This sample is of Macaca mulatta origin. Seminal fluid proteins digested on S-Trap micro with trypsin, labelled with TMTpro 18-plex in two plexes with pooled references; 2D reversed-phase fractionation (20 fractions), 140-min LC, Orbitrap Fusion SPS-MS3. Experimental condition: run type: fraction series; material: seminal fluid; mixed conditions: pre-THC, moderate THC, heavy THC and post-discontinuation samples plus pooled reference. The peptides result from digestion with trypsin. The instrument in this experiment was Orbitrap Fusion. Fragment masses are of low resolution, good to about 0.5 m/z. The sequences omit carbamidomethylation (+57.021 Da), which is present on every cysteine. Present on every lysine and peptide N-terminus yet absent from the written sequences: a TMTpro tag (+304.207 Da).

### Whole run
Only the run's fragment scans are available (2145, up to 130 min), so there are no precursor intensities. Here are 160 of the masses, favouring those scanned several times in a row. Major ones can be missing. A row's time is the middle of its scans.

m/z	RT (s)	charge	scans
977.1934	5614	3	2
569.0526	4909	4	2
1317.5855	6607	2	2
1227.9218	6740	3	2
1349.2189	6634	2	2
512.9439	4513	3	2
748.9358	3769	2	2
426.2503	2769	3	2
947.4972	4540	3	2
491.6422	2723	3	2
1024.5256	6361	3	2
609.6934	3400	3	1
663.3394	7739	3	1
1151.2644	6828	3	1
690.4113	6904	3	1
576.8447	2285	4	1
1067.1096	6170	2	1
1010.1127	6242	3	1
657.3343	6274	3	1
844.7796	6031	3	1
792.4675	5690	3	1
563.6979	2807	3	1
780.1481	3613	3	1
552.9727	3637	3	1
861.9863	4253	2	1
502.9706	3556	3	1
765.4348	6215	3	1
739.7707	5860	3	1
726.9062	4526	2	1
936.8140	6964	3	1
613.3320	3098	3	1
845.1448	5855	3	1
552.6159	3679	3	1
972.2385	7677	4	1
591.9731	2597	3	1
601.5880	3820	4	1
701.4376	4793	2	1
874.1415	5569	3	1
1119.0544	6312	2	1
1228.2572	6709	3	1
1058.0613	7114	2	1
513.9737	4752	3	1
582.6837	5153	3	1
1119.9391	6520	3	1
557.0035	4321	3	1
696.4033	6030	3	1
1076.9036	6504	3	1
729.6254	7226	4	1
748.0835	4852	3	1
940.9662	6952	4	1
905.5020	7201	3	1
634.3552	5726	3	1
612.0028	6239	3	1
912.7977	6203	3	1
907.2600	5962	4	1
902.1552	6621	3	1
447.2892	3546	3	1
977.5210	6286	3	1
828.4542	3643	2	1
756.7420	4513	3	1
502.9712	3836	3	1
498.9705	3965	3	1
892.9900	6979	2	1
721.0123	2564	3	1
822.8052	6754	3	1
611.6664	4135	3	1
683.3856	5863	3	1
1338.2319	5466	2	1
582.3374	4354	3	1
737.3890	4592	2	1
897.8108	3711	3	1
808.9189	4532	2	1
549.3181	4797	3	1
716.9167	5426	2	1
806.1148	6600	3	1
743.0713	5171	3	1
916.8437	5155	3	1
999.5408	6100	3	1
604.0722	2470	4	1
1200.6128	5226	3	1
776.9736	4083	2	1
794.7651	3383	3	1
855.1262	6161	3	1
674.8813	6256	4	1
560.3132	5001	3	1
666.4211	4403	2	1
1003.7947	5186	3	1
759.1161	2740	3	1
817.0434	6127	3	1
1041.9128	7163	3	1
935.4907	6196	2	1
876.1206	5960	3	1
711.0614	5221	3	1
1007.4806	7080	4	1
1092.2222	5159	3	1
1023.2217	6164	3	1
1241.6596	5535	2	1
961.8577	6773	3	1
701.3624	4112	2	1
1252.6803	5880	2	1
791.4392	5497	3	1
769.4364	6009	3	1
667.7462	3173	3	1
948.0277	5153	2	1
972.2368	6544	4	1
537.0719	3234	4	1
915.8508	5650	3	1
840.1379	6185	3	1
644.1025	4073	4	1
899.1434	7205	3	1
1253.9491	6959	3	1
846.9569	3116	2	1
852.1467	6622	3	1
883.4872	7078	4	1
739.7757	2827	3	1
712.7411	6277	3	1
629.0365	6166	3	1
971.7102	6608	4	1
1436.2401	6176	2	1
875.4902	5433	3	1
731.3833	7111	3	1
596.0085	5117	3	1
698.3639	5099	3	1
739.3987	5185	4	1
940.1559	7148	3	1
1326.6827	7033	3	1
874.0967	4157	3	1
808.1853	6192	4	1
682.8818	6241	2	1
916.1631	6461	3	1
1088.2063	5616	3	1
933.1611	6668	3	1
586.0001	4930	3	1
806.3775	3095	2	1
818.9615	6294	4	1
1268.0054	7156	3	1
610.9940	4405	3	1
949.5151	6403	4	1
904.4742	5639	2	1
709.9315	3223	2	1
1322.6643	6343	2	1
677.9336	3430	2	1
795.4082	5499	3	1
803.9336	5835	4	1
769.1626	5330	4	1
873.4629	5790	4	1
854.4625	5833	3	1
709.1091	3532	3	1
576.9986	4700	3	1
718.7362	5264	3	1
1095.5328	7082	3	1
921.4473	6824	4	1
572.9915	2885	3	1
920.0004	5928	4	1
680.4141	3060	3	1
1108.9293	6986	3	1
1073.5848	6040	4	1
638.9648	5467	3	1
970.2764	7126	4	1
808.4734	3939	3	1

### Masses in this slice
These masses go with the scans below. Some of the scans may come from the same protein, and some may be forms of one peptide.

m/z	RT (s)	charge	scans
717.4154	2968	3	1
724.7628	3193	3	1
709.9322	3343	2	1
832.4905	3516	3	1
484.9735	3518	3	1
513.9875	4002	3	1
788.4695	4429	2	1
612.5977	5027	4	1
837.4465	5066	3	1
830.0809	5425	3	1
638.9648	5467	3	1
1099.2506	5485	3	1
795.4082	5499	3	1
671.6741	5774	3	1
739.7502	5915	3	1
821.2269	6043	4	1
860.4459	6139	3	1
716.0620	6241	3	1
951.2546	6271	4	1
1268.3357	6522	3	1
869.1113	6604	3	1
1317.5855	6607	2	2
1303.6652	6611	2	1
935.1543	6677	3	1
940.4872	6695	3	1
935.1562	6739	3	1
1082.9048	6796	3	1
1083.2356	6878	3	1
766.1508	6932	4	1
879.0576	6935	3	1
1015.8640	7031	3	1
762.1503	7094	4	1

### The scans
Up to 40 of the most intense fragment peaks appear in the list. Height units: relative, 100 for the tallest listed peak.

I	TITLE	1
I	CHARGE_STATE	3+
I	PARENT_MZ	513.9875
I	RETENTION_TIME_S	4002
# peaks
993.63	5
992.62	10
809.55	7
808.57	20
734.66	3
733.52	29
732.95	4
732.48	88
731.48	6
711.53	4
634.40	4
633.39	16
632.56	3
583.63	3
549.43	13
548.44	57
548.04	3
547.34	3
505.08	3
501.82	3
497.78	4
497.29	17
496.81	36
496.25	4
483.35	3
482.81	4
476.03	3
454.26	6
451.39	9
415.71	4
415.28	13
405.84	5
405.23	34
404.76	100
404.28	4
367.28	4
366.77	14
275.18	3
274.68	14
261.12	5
Ion assignments: 274.68: y2^2, 366.77: b4^2, 404.76: y4^2, 415.28: b5^2, 451.39: y1, 454.26: y5^2, 496.81: b6^2, 548.44: y2, 549.43: y2 isotope, 633.39: b3, 634.40: b3 isotope, 711.53: y3, 732.48: b4, 808.57: y4, 809.55: y4 isotope, 992.62: b6, 993.63: b6 isotope
Potential peptides: {"TVQVPYPK": 0.99}
Protein: Dipeptidyl peptidase 4 (DPP4, F6VRB0)

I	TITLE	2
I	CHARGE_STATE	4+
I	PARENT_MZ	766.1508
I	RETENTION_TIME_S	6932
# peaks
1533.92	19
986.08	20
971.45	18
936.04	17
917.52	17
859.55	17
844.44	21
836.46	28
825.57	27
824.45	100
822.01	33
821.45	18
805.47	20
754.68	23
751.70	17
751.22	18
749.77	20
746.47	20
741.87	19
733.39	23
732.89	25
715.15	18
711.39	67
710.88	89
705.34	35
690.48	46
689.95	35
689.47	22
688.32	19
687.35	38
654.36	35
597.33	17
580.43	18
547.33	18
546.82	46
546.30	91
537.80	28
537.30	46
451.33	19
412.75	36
Ion assignments: 412.75: y4^2, 451.33: y1, 546.30: b7^2, 580.43: y2, 654.36: b9^2, 710.88: b10^2, 821.45: y11^2, 824.45: y4, 825.57: y4 isotope, 859.55: b5-18, 971.45: y5, 986.08: y14^2, 1533.92: b11
Potential peptides: {"ELSQDTITDLLPNVCSFPM(ox)EK": 0.90}
Protein: Serine peptidase inhibitor, Kunitz type 3 (SPINT3, G7N4Q1)

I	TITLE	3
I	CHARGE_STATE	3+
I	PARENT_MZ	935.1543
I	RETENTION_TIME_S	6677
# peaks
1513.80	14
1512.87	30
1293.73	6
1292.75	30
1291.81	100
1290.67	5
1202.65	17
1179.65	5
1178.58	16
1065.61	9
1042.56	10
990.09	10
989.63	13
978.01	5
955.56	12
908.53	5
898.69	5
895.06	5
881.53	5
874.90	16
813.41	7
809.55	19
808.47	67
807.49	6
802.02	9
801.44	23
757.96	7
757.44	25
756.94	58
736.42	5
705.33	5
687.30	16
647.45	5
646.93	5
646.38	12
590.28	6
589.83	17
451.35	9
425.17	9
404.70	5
Ion assignments: 404.70: y4^2, 425.17: b5^2, 451.35: y1, 589.83: b8^2, 646.38: b9^2, 736.42: b4, 756.94: y10^2, 801.44: b12^2, 808.47: y4, 809.55: y4 isotope, 813.41: y11^2, 881.53: b13^2, 955.56: y5, 978.01: y14^2, 989.63: b15-18^2, 1042.56: y6, 1065.61: b7, 1178.58: b8, 1179.65: b8 isotope, 1202.65: y7, 1291.81: b9, 1292.75: b9 isotope, 1512.87: y10, 1513.80: y10 isotope
Potential peptides: {"SQDTITDLLPNVCSFPMEK": 0.99}
Protein: Serine peptidase inhibitor, Kunitz type 3 (SPINT3, G7N4Q1)

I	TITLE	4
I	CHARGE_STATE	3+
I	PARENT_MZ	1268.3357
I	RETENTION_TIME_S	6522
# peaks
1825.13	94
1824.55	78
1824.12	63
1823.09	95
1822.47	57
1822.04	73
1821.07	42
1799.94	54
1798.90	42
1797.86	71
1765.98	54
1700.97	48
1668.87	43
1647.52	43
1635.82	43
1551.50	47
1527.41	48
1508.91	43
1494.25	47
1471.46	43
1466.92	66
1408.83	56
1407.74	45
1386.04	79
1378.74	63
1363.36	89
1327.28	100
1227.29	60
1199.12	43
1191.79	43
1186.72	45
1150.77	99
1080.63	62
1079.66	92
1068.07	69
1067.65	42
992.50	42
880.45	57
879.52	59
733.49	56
Ion assignments: none made
Potential peptides: no reliable match

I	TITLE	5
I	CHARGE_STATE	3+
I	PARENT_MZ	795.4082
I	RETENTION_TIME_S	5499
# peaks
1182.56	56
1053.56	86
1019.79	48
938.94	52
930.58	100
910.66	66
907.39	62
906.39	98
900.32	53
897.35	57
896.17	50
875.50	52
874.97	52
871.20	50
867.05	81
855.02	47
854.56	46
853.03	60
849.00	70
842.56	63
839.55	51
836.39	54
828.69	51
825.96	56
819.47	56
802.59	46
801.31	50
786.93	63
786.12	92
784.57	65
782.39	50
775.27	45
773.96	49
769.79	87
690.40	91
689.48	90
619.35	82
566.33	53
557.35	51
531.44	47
Ion assignments: 531.44: b2, 619.35: y4, 689.48: b4, 690.40: y5, 802.59: b5, 819.47: y6, 906.39: y7, 907.39: y7 isotope, 930.58: b6, 1053.56: y8, 1182.56: y9
Potential peptides: {"IIGTLQNSAEFSEAFHCR": 0.99}
Protein: Neprilysin (MME, F7H3Y6)

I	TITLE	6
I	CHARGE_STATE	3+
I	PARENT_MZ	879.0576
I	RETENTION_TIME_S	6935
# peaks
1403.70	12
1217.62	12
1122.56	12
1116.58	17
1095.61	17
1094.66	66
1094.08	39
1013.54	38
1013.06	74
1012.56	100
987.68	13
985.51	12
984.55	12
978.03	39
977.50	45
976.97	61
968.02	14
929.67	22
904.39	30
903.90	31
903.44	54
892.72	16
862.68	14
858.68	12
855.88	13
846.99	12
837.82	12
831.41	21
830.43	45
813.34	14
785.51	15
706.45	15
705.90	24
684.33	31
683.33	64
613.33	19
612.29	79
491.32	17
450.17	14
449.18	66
Ion assignments: 449.18: y4, 450.17: y4 isotope, 491.32: b1, 612.29: y5, 613.33: y5 isotope, 683.33: y6, 684.33: y6 isotope, 785.51: b3, 813.34: y7-17, 830.43: y7, 831.41: y7 isotope, 837.82: b11-18^2, 846.99: b11^2, 903.44: b12^2, 968.02: b13-18^2, 976.97: b13^2, 1012.56: b14^2, 1094.08: b15^2, 1116.58: b6, 1122.56: b16^2, 1217.62: b7, 1403.70: b9
Potential peptides: {"WFFN(deam)SETGECELFAYGGCR": 0.90}
Protein: Serine peptidase inhibitor, Kunitz type 3 (SPINT3, G7N4Q1)

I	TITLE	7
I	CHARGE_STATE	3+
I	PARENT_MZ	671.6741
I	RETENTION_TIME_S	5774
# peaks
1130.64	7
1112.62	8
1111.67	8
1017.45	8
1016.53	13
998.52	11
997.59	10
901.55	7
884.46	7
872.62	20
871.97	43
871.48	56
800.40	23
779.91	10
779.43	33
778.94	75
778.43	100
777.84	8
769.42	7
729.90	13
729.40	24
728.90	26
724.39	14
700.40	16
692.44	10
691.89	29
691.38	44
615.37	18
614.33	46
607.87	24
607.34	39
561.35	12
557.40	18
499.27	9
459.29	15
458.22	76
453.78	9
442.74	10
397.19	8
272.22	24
Ion assignments: 272.22: y2, 458.22: y3, 459.29: y3 isotope, 499.27: b5^2, 557.40: y4, 561.35: b2, 607.34: b7^2, 614.33: y5, 615.37: y5 isotope, 691.38: b8-18^2, 700.40: b8^2, 724.39: b3, 728.90: b9^2, 769.42: b10-18^2, 778.43: b10^2, 800.40: y6, 871.48: b11^2, 884.46: b4, 901.55: y7, 997.59: b5, 998.52: y8-18, 1016.53: y8, 1017.45: y8 isotope
Potential peptides: {"QQYCLDTWGVWPR": 0.99}
Protein: Dipeptidyl peptidase 2 (DPP7, A0A5F7ZIN4)

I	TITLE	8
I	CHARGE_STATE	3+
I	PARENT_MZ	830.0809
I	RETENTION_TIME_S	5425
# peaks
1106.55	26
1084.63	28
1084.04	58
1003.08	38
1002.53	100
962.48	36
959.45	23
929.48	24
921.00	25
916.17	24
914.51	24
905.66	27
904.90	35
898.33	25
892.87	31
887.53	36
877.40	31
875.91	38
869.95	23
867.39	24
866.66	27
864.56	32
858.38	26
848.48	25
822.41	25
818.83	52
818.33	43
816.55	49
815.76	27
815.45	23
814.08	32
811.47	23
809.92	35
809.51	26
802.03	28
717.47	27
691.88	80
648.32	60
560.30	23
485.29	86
Ion assignments: 485.29: y3, 648.32: y4, 691.88: b11^2, 717.47: b5, 816.55: b6, 848.48: y6, 864.56: b15^2, 887.53: b7, 921.00: b16^2, 962.48: y7, 1002.53: b17^2, 1084.04: b18^2, 1106.55: y9
Potential peptides: {"AAQAAVASYNMGSNSLYYFR": 0.90}
Protein: Cystatin E/M (CST6, A0A5F8AIP9)

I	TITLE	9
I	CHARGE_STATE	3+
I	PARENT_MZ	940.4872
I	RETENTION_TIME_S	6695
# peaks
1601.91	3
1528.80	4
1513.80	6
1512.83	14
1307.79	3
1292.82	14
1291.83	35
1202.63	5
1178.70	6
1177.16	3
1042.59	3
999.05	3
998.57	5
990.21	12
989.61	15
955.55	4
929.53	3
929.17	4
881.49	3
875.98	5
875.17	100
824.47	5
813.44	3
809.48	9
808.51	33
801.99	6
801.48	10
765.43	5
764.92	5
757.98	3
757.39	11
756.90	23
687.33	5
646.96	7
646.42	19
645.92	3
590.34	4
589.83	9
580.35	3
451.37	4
Compared with scan 3, this peptide measures about 16.00 Da heavier. Shared peaks include that scan's b8, b8^2, b9, b9^2, b12^2, b13^2 and y1. Moved by the same mass, divided by the ion's charge: that scan's y4 to 824.47, y10 to 1528.80, y10^2 to 764.92.
Ion assignments: 451.37: y1, 580.35: y2, 589.83: b8^2, 646.42: b9^2, 764.92: y10^2, 801.48: b12^2, 824.47: y4, 881.49: b13^2, 989.61: b15-18^2, 998.57: b15^2, 1042.59: y15^2, 1178.70: b8, 1291.83: b9, 1292.82: b9 isotope, 1528.80: y10, 1601.91: b12
Potential peptides: {"SQDTITDLLPNVCSFPM(ox)EK": 0.90}
Protein: Serine peptidase inhibitor, Kunitz type 3 (SPINT3, G7N4Q1)

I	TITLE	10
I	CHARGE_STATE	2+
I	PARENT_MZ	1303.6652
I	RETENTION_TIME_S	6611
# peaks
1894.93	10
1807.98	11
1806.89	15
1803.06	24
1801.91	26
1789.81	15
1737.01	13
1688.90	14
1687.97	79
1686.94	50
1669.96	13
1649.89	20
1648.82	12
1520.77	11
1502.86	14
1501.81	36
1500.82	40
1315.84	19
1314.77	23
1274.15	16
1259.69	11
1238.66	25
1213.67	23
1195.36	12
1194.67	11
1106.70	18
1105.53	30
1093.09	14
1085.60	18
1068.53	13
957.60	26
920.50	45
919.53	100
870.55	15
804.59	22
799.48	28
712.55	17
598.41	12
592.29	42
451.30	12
Ion assignments: 451.30: y1, 592.29: b3, 598.41: y2, 712.55: y3, 799.48: y4, 804.59: b5, 870.55: y5, 919.53: b6, 920.50: b6 isotope, 957.60: y6, 1068.53: y7-17, 1085.60: y7, 1105.53: b7, 1106.70: b7 isotope, 1213.67: y8, 1314.77: y9, 1315.84: y9 isotope, 1500.82: y10, 1501.81: y10 isotope, 1520.77: b10, 1648.82: b11, 1669.96: y11-17, 1686.94: y11, 1789.81: b13-17, 1801.91: y12, 1803.06: y12 isotope, 1806.89: b13, 1807.98: b13 isotope
Potential peptides: {"DGDLVDWWTQQSASNFK picked at isotope +1": 0.99}
Protein: Neprilysin (MME, F7H3Y6)

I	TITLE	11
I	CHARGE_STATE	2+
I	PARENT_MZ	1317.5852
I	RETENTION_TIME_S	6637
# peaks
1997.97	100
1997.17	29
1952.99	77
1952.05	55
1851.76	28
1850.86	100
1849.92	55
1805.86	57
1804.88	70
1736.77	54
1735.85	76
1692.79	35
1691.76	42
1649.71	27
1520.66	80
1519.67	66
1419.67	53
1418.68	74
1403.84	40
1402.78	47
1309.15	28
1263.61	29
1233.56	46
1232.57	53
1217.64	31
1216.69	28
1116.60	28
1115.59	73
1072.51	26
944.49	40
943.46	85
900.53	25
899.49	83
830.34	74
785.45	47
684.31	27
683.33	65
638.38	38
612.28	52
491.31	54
Compared with scan 6, the neutral mass is about 1.00 Da lighter. Recurring here: scan 6's b1, b3, y5, y6 and y7.
Ion assignments: 491.31: b1, 612.28: y5, 638.38: b2, 683.33: y6, 684.31: y6 isotope, 785.45: b3, 830.34: y7, 899.49: b4, 900.53: b4 isotope, 943.46: y8, 944.49: y8 isotope, 1072.51: y9, 1115.59: b6, 1116.60: b6 isotope, 1216.69: b7, 1232.57: y10, 1233.56: y10 isotope, 1402.78: b9, 1403.84: b9 isotope, 1418.68: y12, 1419.67: y12 isotope, 1519.67: y13, 1691.76: b11, 1692.79: b11 isotope, 1735.85: y15, 1736.77: y15 isotope, 1804.88: b12, 1805.86: b12 isotope, 1849.92: y16, 1952.05: b13, 1952.99: b13 isotope
Potential peptides: {"WFFNSETGECELFAYGGCR": 0.90}
Protein: Serine peptidase inhibitor, Kunitz type 3 (SPINT3, G7N4Q1)

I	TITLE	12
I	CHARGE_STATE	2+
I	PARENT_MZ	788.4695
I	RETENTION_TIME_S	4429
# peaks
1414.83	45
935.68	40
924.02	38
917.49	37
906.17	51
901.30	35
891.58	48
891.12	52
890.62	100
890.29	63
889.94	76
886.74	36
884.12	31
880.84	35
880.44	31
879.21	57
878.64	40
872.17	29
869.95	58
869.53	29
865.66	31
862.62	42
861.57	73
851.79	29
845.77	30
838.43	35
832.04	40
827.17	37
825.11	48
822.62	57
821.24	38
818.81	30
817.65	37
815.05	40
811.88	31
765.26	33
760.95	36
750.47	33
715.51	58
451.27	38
Ion assignments: 451.27: y1, 715.51: y3, 861.57: b5, 862.62: b5 isotope, 917.49: y5
Potential peptides: {"IQLSDYTK": 0.90}
Protein: Dipeptidyl peptidase 4 (DPP4, F6VRB0)

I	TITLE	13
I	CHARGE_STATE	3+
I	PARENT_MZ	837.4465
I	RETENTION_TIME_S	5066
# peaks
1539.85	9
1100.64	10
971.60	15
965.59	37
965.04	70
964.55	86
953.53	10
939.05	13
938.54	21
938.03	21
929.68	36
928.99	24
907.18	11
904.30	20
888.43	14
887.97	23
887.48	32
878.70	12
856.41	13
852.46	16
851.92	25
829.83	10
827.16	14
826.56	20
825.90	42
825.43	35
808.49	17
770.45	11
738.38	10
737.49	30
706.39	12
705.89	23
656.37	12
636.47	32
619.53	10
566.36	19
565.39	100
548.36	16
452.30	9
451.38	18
Ion assignments: 451.38: y1, 548.36: y2-17, 565.39: y2, 566.36: y2 isotope, 636.47: y3, 656.37: b10^2, 705.89: b11^2, 737.49: y4, 738.38: y4 isotope, 770.45: b12^2, 808.49: y5, 825.43: b5, 851.92: b13^2, 878.70: b14-18^2, 887.48: b14^2, 928.99: b15-18^2, 938.03: b15^2, 953.53: y6-18, 964.55: b16-18^2, 971.60: y6, 1100.64: y7, 1539.85: b12
Potential peptides: {"FTGSQPFGQGVEYATANK": 0.99}
Protein: Thrombospondin-1 (THBS1, F6WIY2)

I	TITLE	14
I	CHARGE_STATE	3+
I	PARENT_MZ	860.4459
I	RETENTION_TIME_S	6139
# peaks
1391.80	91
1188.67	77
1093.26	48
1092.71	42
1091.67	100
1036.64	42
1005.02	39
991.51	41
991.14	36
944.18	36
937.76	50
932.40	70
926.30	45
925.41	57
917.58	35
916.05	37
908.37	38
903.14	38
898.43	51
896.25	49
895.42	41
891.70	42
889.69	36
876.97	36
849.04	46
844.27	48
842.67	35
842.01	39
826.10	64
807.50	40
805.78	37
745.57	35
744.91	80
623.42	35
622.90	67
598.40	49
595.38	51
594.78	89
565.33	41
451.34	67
Ion assignments: 451.34: y1, 598.40: y2, 622.90: b9-18^2, 744.91: b11^2, 745.57: y3 or y10^2, 991.51: b15^2, 1091.67: y6, 1092.71: y6 isotope, 1188.67: y7, 1391.80: b10
Potential peptides: {"LIQNMDATAEPCADFFK": 0.90}
Protein: Neprilysin (MME, F7H3Y6)

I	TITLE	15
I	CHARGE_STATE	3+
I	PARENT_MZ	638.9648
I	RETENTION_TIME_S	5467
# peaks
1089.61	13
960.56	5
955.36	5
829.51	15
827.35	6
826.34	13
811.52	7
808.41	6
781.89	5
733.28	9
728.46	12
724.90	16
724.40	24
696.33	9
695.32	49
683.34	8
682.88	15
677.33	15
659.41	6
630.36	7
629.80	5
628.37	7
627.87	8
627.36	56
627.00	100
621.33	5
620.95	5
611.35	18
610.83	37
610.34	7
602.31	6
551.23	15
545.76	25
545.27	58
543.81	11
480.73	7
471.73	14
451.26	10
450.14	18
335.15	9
Ion assignments: 335.15: y2, 450.14: y3, 543.81: y9^2, 545.27: b6^2, 551.23: y4, 610.83: b7^2, 621.33: y5-17, 630.36: b8-18^2, 677.33: y6-18, 682.88: b9^2, 695.32: y6, 696.33: y6 isotope, 724.40: y12^2 or b10-18^2, 728.46: b3, 733.28: b10^2, 781.89: b11-18^2, 808.41: y7-18, 811.52: b4-18, 826.34: y7, 827.35: y7 isotope, 829.51: b4, 955.36: y8, 960.56: b5, 1089.61: b6
Potential peptides: {"YFLTMEMGSTDCR": 0.99}
Protein: Cystatin E/M (CST6, A0A5F8AIP9)

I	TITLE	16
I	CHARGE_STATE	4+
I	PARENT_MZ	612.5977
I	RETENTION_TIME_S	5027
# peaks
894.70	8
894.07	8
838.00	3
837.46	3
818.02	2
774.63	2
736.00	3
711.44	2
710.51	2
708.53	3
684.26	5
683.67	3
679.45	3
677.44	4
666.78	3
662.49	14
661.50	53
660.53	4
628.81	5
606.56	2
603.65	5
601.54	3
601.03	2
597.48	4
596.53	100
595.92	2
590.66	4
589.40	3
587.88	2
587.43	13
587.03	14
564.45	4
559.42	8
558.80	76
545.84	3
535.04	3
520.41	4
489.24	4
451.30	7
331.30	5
Ion assignments: 451.30: y1, 558.80: b12^3, 564.45: y2, 587.43: y7^2, 589.40: b8^2, 596.53: b13^3, 661.50: y3, 662.49: y3 isotope, 677.44: b4, 679.45: y9^2, 736.00: y10^2, 774.63: y4, 837.46: b12^2, 894.07: b13^2
Potential peptides: {"DVTGHYISPFHDIPLK": 0.99}
Protein: inorganic diphosphatase (PPA2, F6PMS8)

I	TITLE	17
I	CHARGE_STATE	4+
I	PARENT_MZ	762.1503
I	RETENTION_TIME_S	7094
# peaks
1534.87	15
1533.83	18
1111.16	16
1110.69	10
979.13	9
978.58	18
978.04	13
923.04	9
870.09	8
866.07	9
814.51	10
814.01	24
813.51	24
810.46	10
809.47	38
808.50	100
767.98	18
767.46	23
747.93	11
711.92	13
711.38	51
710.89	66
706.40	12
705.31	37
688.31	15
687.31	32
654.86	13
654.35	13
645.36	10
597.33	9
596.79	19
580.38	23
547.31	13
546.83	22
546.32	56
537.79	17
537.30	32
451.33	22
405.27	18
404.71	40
Against scan 2, this peptide measures about 16.00 Da lighter. Recurring here: scan 2's b7^2, b9^2, b10^2, b11, y1 and y2. Shifted by that mass, divided by the ion's charge: that scan's y4 to 808.50, y4^2 to 404.71, y11^2 to 813.51, y14^2 to 978.04.
Ion assignments: 404.71: y4^2, 451.33: y1, 546.32: b7^2, 580.38: y2, 596.79: b8^2, 654.35: b9^2, 710.89: b10^2, 711.38: y3, 747.93: y10-18^2, 767.46: b11^2, 808.50: y4, 809.47: y4 isotope, 813.51: y11^2, 870.09: y12^2, 978.04: y14^2, 1110.69: b17-18^2, 1533.83: b11, 1534.87: b11 isotope
Potential peptides: {"ELSQDTITDLLPNVCSFPMEK": 0.99}
Protein: Serine peptidase inhibitor, Kunitz type 3 (SPINT3, G7N4Q1)

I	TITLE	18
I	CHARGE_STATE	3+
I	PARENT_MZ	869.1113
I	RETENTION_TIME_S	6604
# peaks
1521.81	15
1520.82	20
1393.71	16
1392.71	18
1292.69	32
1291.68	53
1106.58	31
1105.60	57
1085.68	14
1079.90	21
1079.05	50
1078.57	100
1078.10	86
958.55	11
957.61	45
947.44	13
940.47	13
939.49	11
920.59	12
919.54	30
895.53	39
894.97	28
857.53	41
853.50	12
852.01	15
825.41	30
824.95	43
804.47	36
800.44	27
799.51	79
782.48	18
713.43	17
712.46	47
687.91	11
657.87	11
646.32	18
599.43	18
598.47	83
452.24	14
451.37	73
Ion assignments: 451.37: y1, 452.24: y1 isotope, 598.47: y2, 599.43: y2 isotope, 646.32: b8^2, 657.87: y9^2, 687.91: b9-18^2, 712.46: y3, 713.43: y3 isotope, 782.48: y4-17, 799.51: y4, 800.44: y4 isotope, 804.47: b5, 824.95: b11^2, 853.50: y5-17, 894.97: b13-18^2, 919.54: b6, 920.59: b6 isotope, 940.47: y6-17, 947.44: b14^2, 957.61: y6, 958.55: y6 isotope, 1078.10: b16^2, 1085.68: y7, 1105.60: b7, 1106.58: b7 isotope, 1291.68: b8, 1292.69: b8 isotope, 1392.71: b9, 1393.71: b9 isotope, 1520.82: b10, 1521.81: b10 isotope
Potential peptides: {"DGDLVDWWTQQSASNFK": 0.99}
Protein: Neprilysin (MME, F7H3Y6)

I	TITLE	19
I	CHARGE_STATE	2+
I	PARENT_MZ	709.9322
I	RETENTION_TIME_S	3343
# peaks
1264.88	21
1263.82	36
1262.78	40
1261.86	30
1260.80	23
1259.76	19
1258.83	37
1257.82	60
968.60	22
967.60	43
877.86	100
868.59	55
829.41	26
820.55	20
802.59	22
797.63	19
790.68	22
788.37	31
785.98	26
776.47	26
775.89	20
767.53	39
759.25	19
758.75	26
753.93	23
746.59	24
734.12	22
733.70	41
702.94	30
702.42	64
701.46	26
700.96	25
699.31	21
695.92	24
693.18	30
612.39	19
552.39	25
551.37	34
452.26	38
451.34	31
Ion assignments: 451.34: y1, 452.26: b1, 551.37: b2, 552.39: y2, 700.96: p-18^2, 767.53: y4, 868.59: y5, 967.60: y6, 968.60: b6
Potential peptides: {"FVTNTTK": 0.99}
Protein: Haloacid dehalogenase-like hydrolase domain-containing protein 2 (HDHD2, H9EV26)

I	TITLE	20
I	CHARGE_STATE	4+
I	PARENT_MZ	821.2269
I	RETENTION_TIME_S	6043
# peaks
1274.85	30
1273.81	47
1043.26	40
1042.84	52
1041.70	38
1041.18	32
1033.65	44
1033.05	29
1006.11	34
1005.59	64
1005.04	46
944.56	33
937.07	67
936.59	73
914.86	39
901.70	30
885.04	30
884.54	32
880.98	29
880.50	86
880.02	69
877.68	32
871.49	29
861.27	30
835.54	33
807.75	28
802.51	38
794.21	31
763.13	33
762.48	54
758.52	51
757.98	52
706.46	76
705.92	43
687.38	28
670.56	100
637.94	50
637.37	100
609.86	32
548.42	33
Ion assignments: 687.38: b4, 705.92: b11^2, 762.48: b12^2, 802.51: b5, 880.02: y14^2, 884.54: b14^2, 936.59: y15^2, 1005.04: y16^2 or b17^2, 1273.81: y9 or b10
Potential peptides: {"AVLVDLSGTLHIEDAAVPGAQEALKR": 0.90}
Protein: Haloacid dehalogenase-like hydrolase domain-containing protein 2 (HDHD2, H9EV26)

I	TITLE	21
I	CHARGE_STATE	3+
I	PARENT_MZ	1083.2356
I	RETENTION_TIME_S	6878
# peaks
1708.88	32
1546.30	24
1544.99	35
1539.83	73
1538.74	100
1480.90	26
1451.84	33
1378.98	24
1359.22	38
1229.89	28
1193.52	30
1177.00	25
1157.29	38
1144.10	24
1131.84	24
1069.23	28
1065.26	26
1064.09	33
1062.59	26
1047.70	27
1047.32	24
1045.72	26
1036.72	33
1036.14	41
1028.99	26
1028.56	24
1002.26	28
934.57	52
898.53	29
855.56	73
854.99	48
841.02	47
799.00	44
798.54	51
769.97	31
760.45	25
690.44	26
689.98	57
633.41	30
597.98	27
Ion assignments: 597.98: b5^2, 633.41: b6^2, 689.98: b7^2, 760.45: y6, 769.97: y13^2 or b8^2, 798.54: b9^2, 854.99: y15^2 or b10^2, 898.53: b11^2, 934.57: y8, 1036.14: b13^2, 1047.70: y9, 1157.29: b15^2, 1359.22: b19^2, 1378.98: b7, 1451.84: y12, 1538.74: y13, 1539.83: y13 isotope, 1708.88: y15 or b10
Potential peptides: {"TKDLQAICGISCDELSSMVLELR picked at isotope +1": 0.85, "another sequence or form": 0.15}
Protein: Thrombospondin-1 (THBS1, F6WIY2)

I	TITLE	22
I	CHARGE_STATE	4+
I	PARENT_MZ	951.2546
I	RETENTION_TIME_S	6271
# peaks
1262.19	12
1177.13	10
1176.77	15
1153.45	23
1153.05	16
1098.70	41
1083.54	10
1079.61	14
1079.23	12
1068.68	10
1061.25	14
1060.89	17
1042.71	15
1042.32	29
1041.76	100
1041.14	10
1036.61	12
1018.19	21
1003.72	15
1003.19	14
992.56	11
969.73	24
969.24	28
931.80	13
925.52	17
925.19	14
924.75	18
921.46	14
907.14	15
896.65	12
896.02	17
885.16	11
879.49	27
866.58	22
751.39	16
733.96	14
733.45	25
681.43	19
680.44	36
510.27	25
Ion assignments: 510.27: y4, 680.44: y6, 681.43: y6 isotope, 733.45: b8^2 or y7-18, 751.39: y7, 879.49: y8, 896.02: b11^2, 992.56: y9, 1003.19: b13^2, 1079.61: y10, 1262.19: b18^2
Potential peptides: {"VEGLLGCKPEVTIECTGAEASIQAGIYATR": 0.90}
Protein: Sorbitol dehydrogenase (SORD, F6XVN0)

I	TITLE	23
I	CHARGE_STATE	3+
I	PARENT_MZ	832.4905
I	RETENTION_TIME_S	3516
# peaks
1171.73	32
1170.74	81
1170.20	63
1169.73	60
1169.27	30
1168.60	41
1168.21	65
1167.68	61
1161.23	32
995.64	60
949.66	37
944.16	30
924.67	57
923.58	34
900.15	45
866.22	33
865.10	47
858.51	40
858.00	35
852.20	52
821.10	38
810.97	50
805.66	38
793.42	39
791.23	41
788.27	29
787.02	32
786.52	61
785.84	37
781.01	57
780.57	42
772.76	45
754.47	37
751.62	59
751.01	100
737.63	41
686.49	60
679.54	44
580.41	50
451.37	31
Ion assignments: 451.37: y1, 580.41: y2, 679.54: y3, 686.49: b7^2, 737.63: b1, 751.01: b8^2, 780.57: y4, 786.52: b9^2, 858.51: b11^2, 924.67: y6, 995.64: y7
Potential peptides: {"KPMVLGHEASGTVEK": 0.99}
Protein: Sorbitol dehydrogenase (SORD, F6XVN0)

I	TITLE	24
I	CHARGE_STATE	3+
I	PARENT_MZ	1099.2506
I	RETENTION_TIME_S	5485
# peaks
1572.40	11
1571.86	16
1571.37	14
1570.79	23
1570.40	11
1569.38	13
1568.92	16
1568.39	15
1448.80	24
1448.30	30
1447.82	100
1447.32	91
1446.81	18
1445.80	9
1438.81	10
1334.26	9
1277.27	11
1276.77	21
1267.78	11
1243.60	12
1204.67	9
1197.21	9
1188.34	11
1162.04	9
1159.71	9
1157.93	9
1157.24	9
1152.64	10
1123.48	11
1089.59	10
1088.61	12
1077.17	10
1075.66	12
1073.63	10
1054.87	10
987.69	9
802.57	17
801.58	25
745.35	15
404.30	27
Ion assignments: 404.30: b1, 745.35: b4, 801.58: y4, 802.57: y4 isotope, 987.69: y6, 1088.61: y7, 1089.59: y7 isotope, 1152.64: y20-18^2, 1159.71: y8, 1162.04: y20^2, 1446.81: y25^2, 1447.82: y10
Potential peptides: {"VPEDQTGLSGGVASFVCQATGEPKPR": 0.90}
Protein: Receptor-type tyrosine-protein phosphatase F (PTPRF, A0A5F7ZLB0)

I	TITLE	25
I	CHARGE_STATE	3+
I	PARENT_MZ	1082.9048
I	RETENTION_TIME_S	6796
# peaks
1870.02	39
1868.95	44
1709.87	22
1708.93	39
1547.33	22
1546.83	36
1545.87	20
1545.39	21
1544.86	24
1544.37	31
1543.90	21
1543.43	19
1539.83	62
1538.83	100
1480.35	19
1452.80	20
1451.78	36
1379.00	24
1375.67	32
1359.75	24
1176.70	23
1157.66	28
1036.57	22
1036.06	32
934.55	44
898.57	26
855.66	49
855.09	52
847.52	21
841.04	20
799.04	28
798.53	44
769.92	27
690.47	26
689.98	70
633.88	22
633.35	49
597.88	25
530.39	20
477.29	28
Ion assignments: 477.29: b3^2, 530.39: y4, 597.88: b5^2, 633.35: b6^2, 689.98: b7^2, 769.92: y13^2, 798.53: b9^2, 847.52: y7, 855.09: y15^2 or b10^2, 898.57: b11^2, 934.55: y8, 1036.06: b13^2, 1176.70: y10, 1379.00: b7, 1451.78: y12, 1452.80: y12 isotope, 1480.35: b21^2, 1538.83: y13, 1539.83: y13 isotope, 1708.93: y15, 1709.87: y15 isotope, 1868.95: y16, 1870.02: y16 isotope
Potential peptides: {"TKDLQAICGISCDELSSMVLELR": 0.99}
Protein: Thrombospondin-1 (THBS1, F6WIY2)

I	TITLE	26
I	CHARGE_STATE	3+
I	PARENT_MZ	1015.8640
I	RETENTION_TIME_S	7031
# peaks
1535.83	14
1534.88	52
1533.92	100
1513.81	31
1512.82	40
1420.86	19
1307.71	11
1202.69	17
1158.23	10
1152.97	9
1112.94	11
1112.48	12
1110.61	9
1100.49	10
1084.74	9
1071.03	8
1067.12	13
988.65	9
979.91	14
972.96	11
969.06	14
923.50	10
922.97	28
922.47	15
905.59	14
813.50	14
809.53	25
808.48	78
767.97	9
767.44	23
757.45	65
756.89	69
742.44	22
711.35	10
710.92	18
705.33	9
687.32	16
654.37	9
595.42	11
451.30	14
Same neutral mass as scan 17, in a different charge state. Recurring here: scan 17's b9^2, b10^2, b11, b11^2, y1, y4 and y11^2.
Ion assignments: 451.30: y1, 654.37: b9^2, 710.92: b10^2, 756.89: y10^2, 767.44: b11^2, 808.48: y4, 809.53: y4 isotope, 813.50: y11^2, 922.97: b14^2, 969.06: y14-18^2, 1110.61: b17-18^2, 1202.69: y7, 1307.71: b9, 1420.86: b10, 1512.82: y10, 1513.81: y10 isotope, 1533.92: b11, 1534.88: b11 isotope
Potential peptides: {"ELSQDTITDLLPNVCSFPMEK": 0.90}
Protein: Serine peptidase inhibitor, Kunitz type 3 (SPINT3, G7N4Q1)

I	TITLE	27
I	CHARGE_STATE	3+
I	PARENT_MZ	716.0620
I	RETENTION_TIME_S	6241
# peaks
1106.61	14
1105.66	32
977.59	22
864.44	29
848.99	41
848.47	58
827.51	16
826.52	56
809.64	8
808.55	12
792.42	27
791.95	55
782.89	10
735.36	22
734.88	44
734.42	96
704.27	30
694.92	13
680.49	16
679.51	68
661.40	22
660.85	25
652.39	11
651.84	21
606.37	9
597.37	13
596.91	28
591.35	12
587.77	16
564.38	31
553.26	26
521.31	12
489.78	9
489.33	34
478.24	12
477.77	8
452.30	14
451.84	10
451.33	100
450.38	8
Ion assignments: 451.33: y1, 477.77: y5^2, 489.33: b6^2, 521.31: y6^2, 553.26: b7^2, 564.38: y2, 596.91: b8^2, 606.37: b3, 651.84: b9-18^2, 660.85: b9^2, 679.51: y3, 680.49: y3 isotope, 734.42: b10^2, 782.89: b11-18^2, 791.95: b11^2, 826.52: y4, 848.47: b12^2, 864.44: b5, 977.59: b6, 1105.66: b7, 1106.61: b7 isotope
Potential peptides: {"MGLEELQSQFDLK": 0.99}
Protein: Membrane metallo-endopeptidase-like 1 (EGK_00139, G7MGH3)

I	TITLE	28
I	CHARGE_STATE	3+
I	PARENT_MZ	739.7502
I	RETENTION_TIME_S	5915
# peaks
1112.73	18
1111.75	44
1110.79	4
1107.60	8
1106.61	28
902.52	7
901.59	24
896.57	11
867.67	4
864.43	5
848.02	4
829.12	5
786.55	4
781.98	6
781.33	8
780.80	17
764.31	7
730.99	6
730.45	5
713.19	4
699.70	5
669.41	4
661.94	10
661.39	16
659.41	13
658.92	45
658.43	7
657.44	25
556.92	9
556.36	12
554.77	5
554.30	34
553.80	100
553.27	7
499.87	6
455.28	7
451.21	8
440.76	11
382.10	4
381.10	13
Ion assignments: 440.76: y5^2, 451.21: y1, 499.87: b7^2, 553.80: y7^2, 556.36: b8^2, 657.44: b4, 658.43: b4 isotope, 658.92: y9^2, 669.41: b10^2, 780.80: y11^2, 901.59: b6, 902.52: b6 isotope, 1106.61: y7, 1107.60: y7 isotope, 1111.75: b8, 1112.73: b8 isotope
Potential peptides: {"GVPVPFPIPEPDGCK": 0.85, "another sequence or form": 0.15}
Protein: NPC intracellular cholesterol transporter 2 (EGK_18376, G7MYT1)

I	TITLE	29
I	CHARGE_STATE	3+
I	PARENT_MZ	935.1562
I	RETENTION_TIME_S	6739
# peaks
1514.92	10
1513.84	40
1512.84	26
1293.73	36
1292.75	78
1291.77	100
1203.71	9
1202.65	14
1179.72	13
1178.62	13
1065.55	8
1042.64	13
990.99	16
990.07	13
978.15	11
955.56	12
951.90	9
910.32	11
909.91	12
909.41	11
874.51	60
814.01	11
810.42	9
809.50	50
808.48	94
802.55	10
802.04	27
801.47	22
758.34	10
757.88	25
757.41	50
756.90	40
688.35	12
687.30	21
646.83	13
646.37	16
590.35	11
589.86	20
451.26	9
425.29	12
Same precursor as scan 3. The peaks in common include scan 3's y1, y4, y5, y6, y7, y10, y10^2 and y14^2.
Ion assignments: 425.29: b5^2, 451.26: y1, 589.86: b8^2, 646.37: b9^2, 756.90: y10^2, 801.47: b12^2, 808.48: y4, 809.50: y4 isotope, 955.56: y5, 978.15: y14^2, 1042.64: y6, 1065.55: b7, 1178.62: b8, 1202.65: y7, 1203.71: y7 isotope, 1291.77: b9, 1292.75: b9 isotope, 1512.84: y10
Potential peptides: {"SQDTITDLLPNVCSFPMEK": 0.99}
Protein: Serine peptidase inhibitor, Kunitz type 3 (SPINT3, G7N4Q1)

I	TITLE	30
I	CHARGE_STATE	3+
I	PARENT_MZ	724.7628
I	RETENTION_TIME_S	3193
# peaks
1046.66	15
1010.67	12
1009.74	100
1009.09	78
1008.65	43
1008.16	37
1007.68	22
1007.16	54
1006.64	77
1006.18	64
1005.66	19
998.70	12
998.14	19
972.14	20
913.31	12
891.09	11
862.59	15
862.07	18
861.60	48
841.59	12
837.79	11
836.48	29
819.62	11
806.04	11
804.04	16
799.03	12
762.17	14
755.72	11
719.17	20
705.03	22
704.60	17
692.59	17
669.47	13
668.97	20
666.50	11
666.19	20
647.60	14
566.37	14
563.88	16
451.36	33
Ion assignments: 451.36: y1, 563.88: y4^2, 566.37: y2, 668.97: y6^2, 719.17: p-18^3, 804.04: b9^2, 806.04: y8^2, 836.48: b5, 861.60: b10^2, 891.09: y10^2, 998.70: y3, 1046.66: b7
Potential peptides: {"SGINCPIQKDK": 0.99}
Protein: NPC intracellular cholesterol transporter 2 (EGK_18376, G7MYT1)

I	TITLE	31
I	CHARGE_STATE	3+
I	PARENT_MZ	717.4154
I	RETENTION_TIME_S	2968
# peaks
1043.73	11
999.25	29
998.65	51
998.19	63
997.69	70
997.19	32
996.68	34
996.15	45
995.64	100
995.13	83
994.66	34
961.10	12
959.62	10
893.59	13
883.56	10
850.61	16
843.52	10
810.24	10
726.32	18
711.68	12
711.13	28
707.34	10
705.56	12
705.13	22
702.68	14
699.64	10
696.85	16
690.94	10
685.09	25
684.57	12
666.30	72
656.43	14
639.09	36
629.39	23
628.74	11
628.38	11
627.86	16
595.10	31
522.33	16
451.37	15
Ion assignments: 451.37: y1, 522.33: y3^2, 629.39: y5^2, 707.34: b3, 711.68: p-18^3, 843.52: y9^2, 850.61: b9^2, 883.56: y2, 893.59: b5, 994.66: b6, 1043.73: y3
Potential peptides: {"CQNSVTICKK": 0.90}
Protein: Thrombospondin-1 (THBS1, F6WIY2)

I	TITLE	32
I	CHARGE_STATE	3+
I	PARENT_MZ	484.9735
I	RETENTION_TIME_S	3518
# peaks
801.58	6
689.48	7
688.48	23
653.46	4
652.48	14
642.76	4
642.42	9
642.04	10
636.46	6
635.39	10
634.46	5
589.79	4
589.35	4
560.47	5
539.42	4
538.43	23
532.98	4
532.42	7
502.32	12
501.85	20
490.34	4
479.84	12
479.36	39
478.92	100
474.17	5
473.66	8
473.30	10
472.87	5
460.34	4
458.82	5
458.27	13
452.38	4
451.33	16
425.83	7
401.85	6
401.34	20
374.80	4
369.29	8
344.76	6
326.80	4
Ion assignments: 326.80: y3^2, 344.76: b4^2, 401.34: b5^2, 451.33: y1, 452.38: y1 isotope, 458.27: b6^2, 478.92: p-18^3, 501.85: b7^2, 532.42: a3, 538.43: y2, 560.47: b3, 634.46: y3-18, 635.39: y3-17, 652.48: y3, 653.46: y3 isotope, 688.48: b4, 689.48: b4 isotope, 801.58: b5
Potential peptides: {"AIAQLNSK": 0.99}
Protein: Neprilysin (MME, F7H3Y6)

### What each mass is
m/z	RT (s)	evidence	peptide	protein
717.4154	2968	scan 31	CQNSVTICKK	THBS1
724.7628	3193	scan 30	SGINCPIQKDK	NPC intracellular cholesterol transporter 2 (G7MYT1)
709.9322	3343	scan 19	FVTNTTK	HDHD2
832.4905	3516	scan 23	KPMVLGHEASGTVEK	SORD
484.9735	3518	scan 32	AIAQLNSK	MME
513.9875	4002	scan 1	TVQVPYPK	DPP4
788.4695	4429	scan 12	IQLSDYTK	DPP4
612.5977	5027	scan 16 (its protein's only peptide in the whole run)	DVTGHYISPFHDIPLK	PPA2 (rests on one peptide)
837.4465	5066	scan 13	FTGSQPFGQGVEYATANK	THBS1
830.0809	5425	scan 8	AAQAAVASYNMGSNSLYYFR	CST6
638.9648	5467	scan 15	YFLTMEMGSTDCR	CST6
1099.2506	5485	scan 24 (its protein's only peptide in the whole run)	VPEDQTGLSGGVASFVCQATGEPKPR	PTPRF (rests on one peptide)
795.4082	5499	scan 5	IIGTLQNSAEFSEAFHCR	MME
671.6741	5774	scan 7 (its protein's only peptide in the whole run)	QQYCLDTWGVWPR	DPP7 (rests on one peptide)
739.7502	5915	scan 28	GVPVPFPIPEPDGCK	NPC intracellular cholesterol transporter 2 (G7MYT1)
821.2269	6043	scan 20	AVLVDLSGTLHIEDAAVPGAQEALKR	HDHD2
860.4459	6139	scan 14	LIQNMDATAEPCADFFK	MME
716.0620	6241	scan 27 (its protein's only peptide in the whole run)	MGLEELQSQFDLK	Membrane metallo-endopeptidase-like 1 (G7MGH3) (rests on one peptide)
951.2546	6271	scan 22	VEGLLGCKPEVTIECTGAEASIQAGIYATR	SORD
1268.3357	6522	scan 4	not assigned	-
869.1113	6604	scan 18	DGDLVDWWTQQSASNFK	MME
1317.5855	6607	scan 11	WFFNSETGECELFAYGGCR	SPINT3
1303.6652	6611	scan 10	DGDLVDWWTQQSASNFK picked at isotope +1	MME
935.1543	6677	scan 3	SQDTITDLLPNVCSFPMEK	SPINT3
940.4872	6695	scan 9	SQDTITDLLPNVCSFPM(ox)EK	SPINT3
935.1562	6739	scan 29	SQDTITDLLPNVCSFPMEK	SPINT3
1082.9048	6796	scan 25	TKDLQAICGISCDELSSMVLELR	THBS1
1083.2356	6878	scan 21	TKDLQAICGISCDELSSMVLELR picked at isotope +1	THBS1
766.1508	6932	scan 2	ELSQDTITDLLPNVCSFPM(ox)EK	SPINT3
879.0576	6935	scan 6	WFFN(deam)SETGECELFAYGGCR	SPINT3
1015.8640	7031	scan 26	ELSQDTITDLLPNVCSFPMEK	SPINT3
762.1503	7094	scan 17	ELSQDTITDLLPNVCSFPMEK	SPINT3

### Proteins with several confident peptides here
- Scans 1 and 12: 2 peptides of Dipeptidyl peptidase 4 (DPP4, F6VRB0). These scans cover residues 251-258 and 434-441 of its 766 residues.
- Scans 2, 3, 6, 9, 11, 17, 26 and 29: 3 peptides of Serine peptidase inhibitor, Kunitz type 3 (SPINT3, G7N4Q1). These scans cover residues 22-42 and 52-70 of its 89 residues.
- Scans 5, 10, 14, 18 and 32: 4 peptides of Neprilysin (MME, F7H3Y6). These scans cover residues 69-85, 187-194, 600-616 and 719-736 of its 750 residues.
- Scans 8 and 15: 2 peptides of Cystatin E/M (CST6, A0A5F8AIP9). These scans cover residues 59-78 and 95-107 of its 157 residues.
- Scans 13, 21, 25 and 31: 3 peptides of Thrombospondin-1 (THBS1, F6WIY2). These scans cover residues 263-285, 341-350 and 624-641 of its 1170 residues.
- Scans 19 and 20: 2 peptides of Haloacid dehalogenase-like hydrolase domain-containing protein 2 (HDHD2, H9EV26). These scans cover residues 9-34 and 44-50 of its 259 residues.
- Scans 22 and 23: 2 peptides of Sorbitol dehydrogenase (SORD, F6XVN0). These scans cover residues 64-78 and 236-265 of its 357 residues.
- Scans 28 and 30: 2 peptides of NPC intracellular cholesterol transporter 2 (EGK_18376, G7MYT1). These scans cover residues 80-105 of its 201 residues.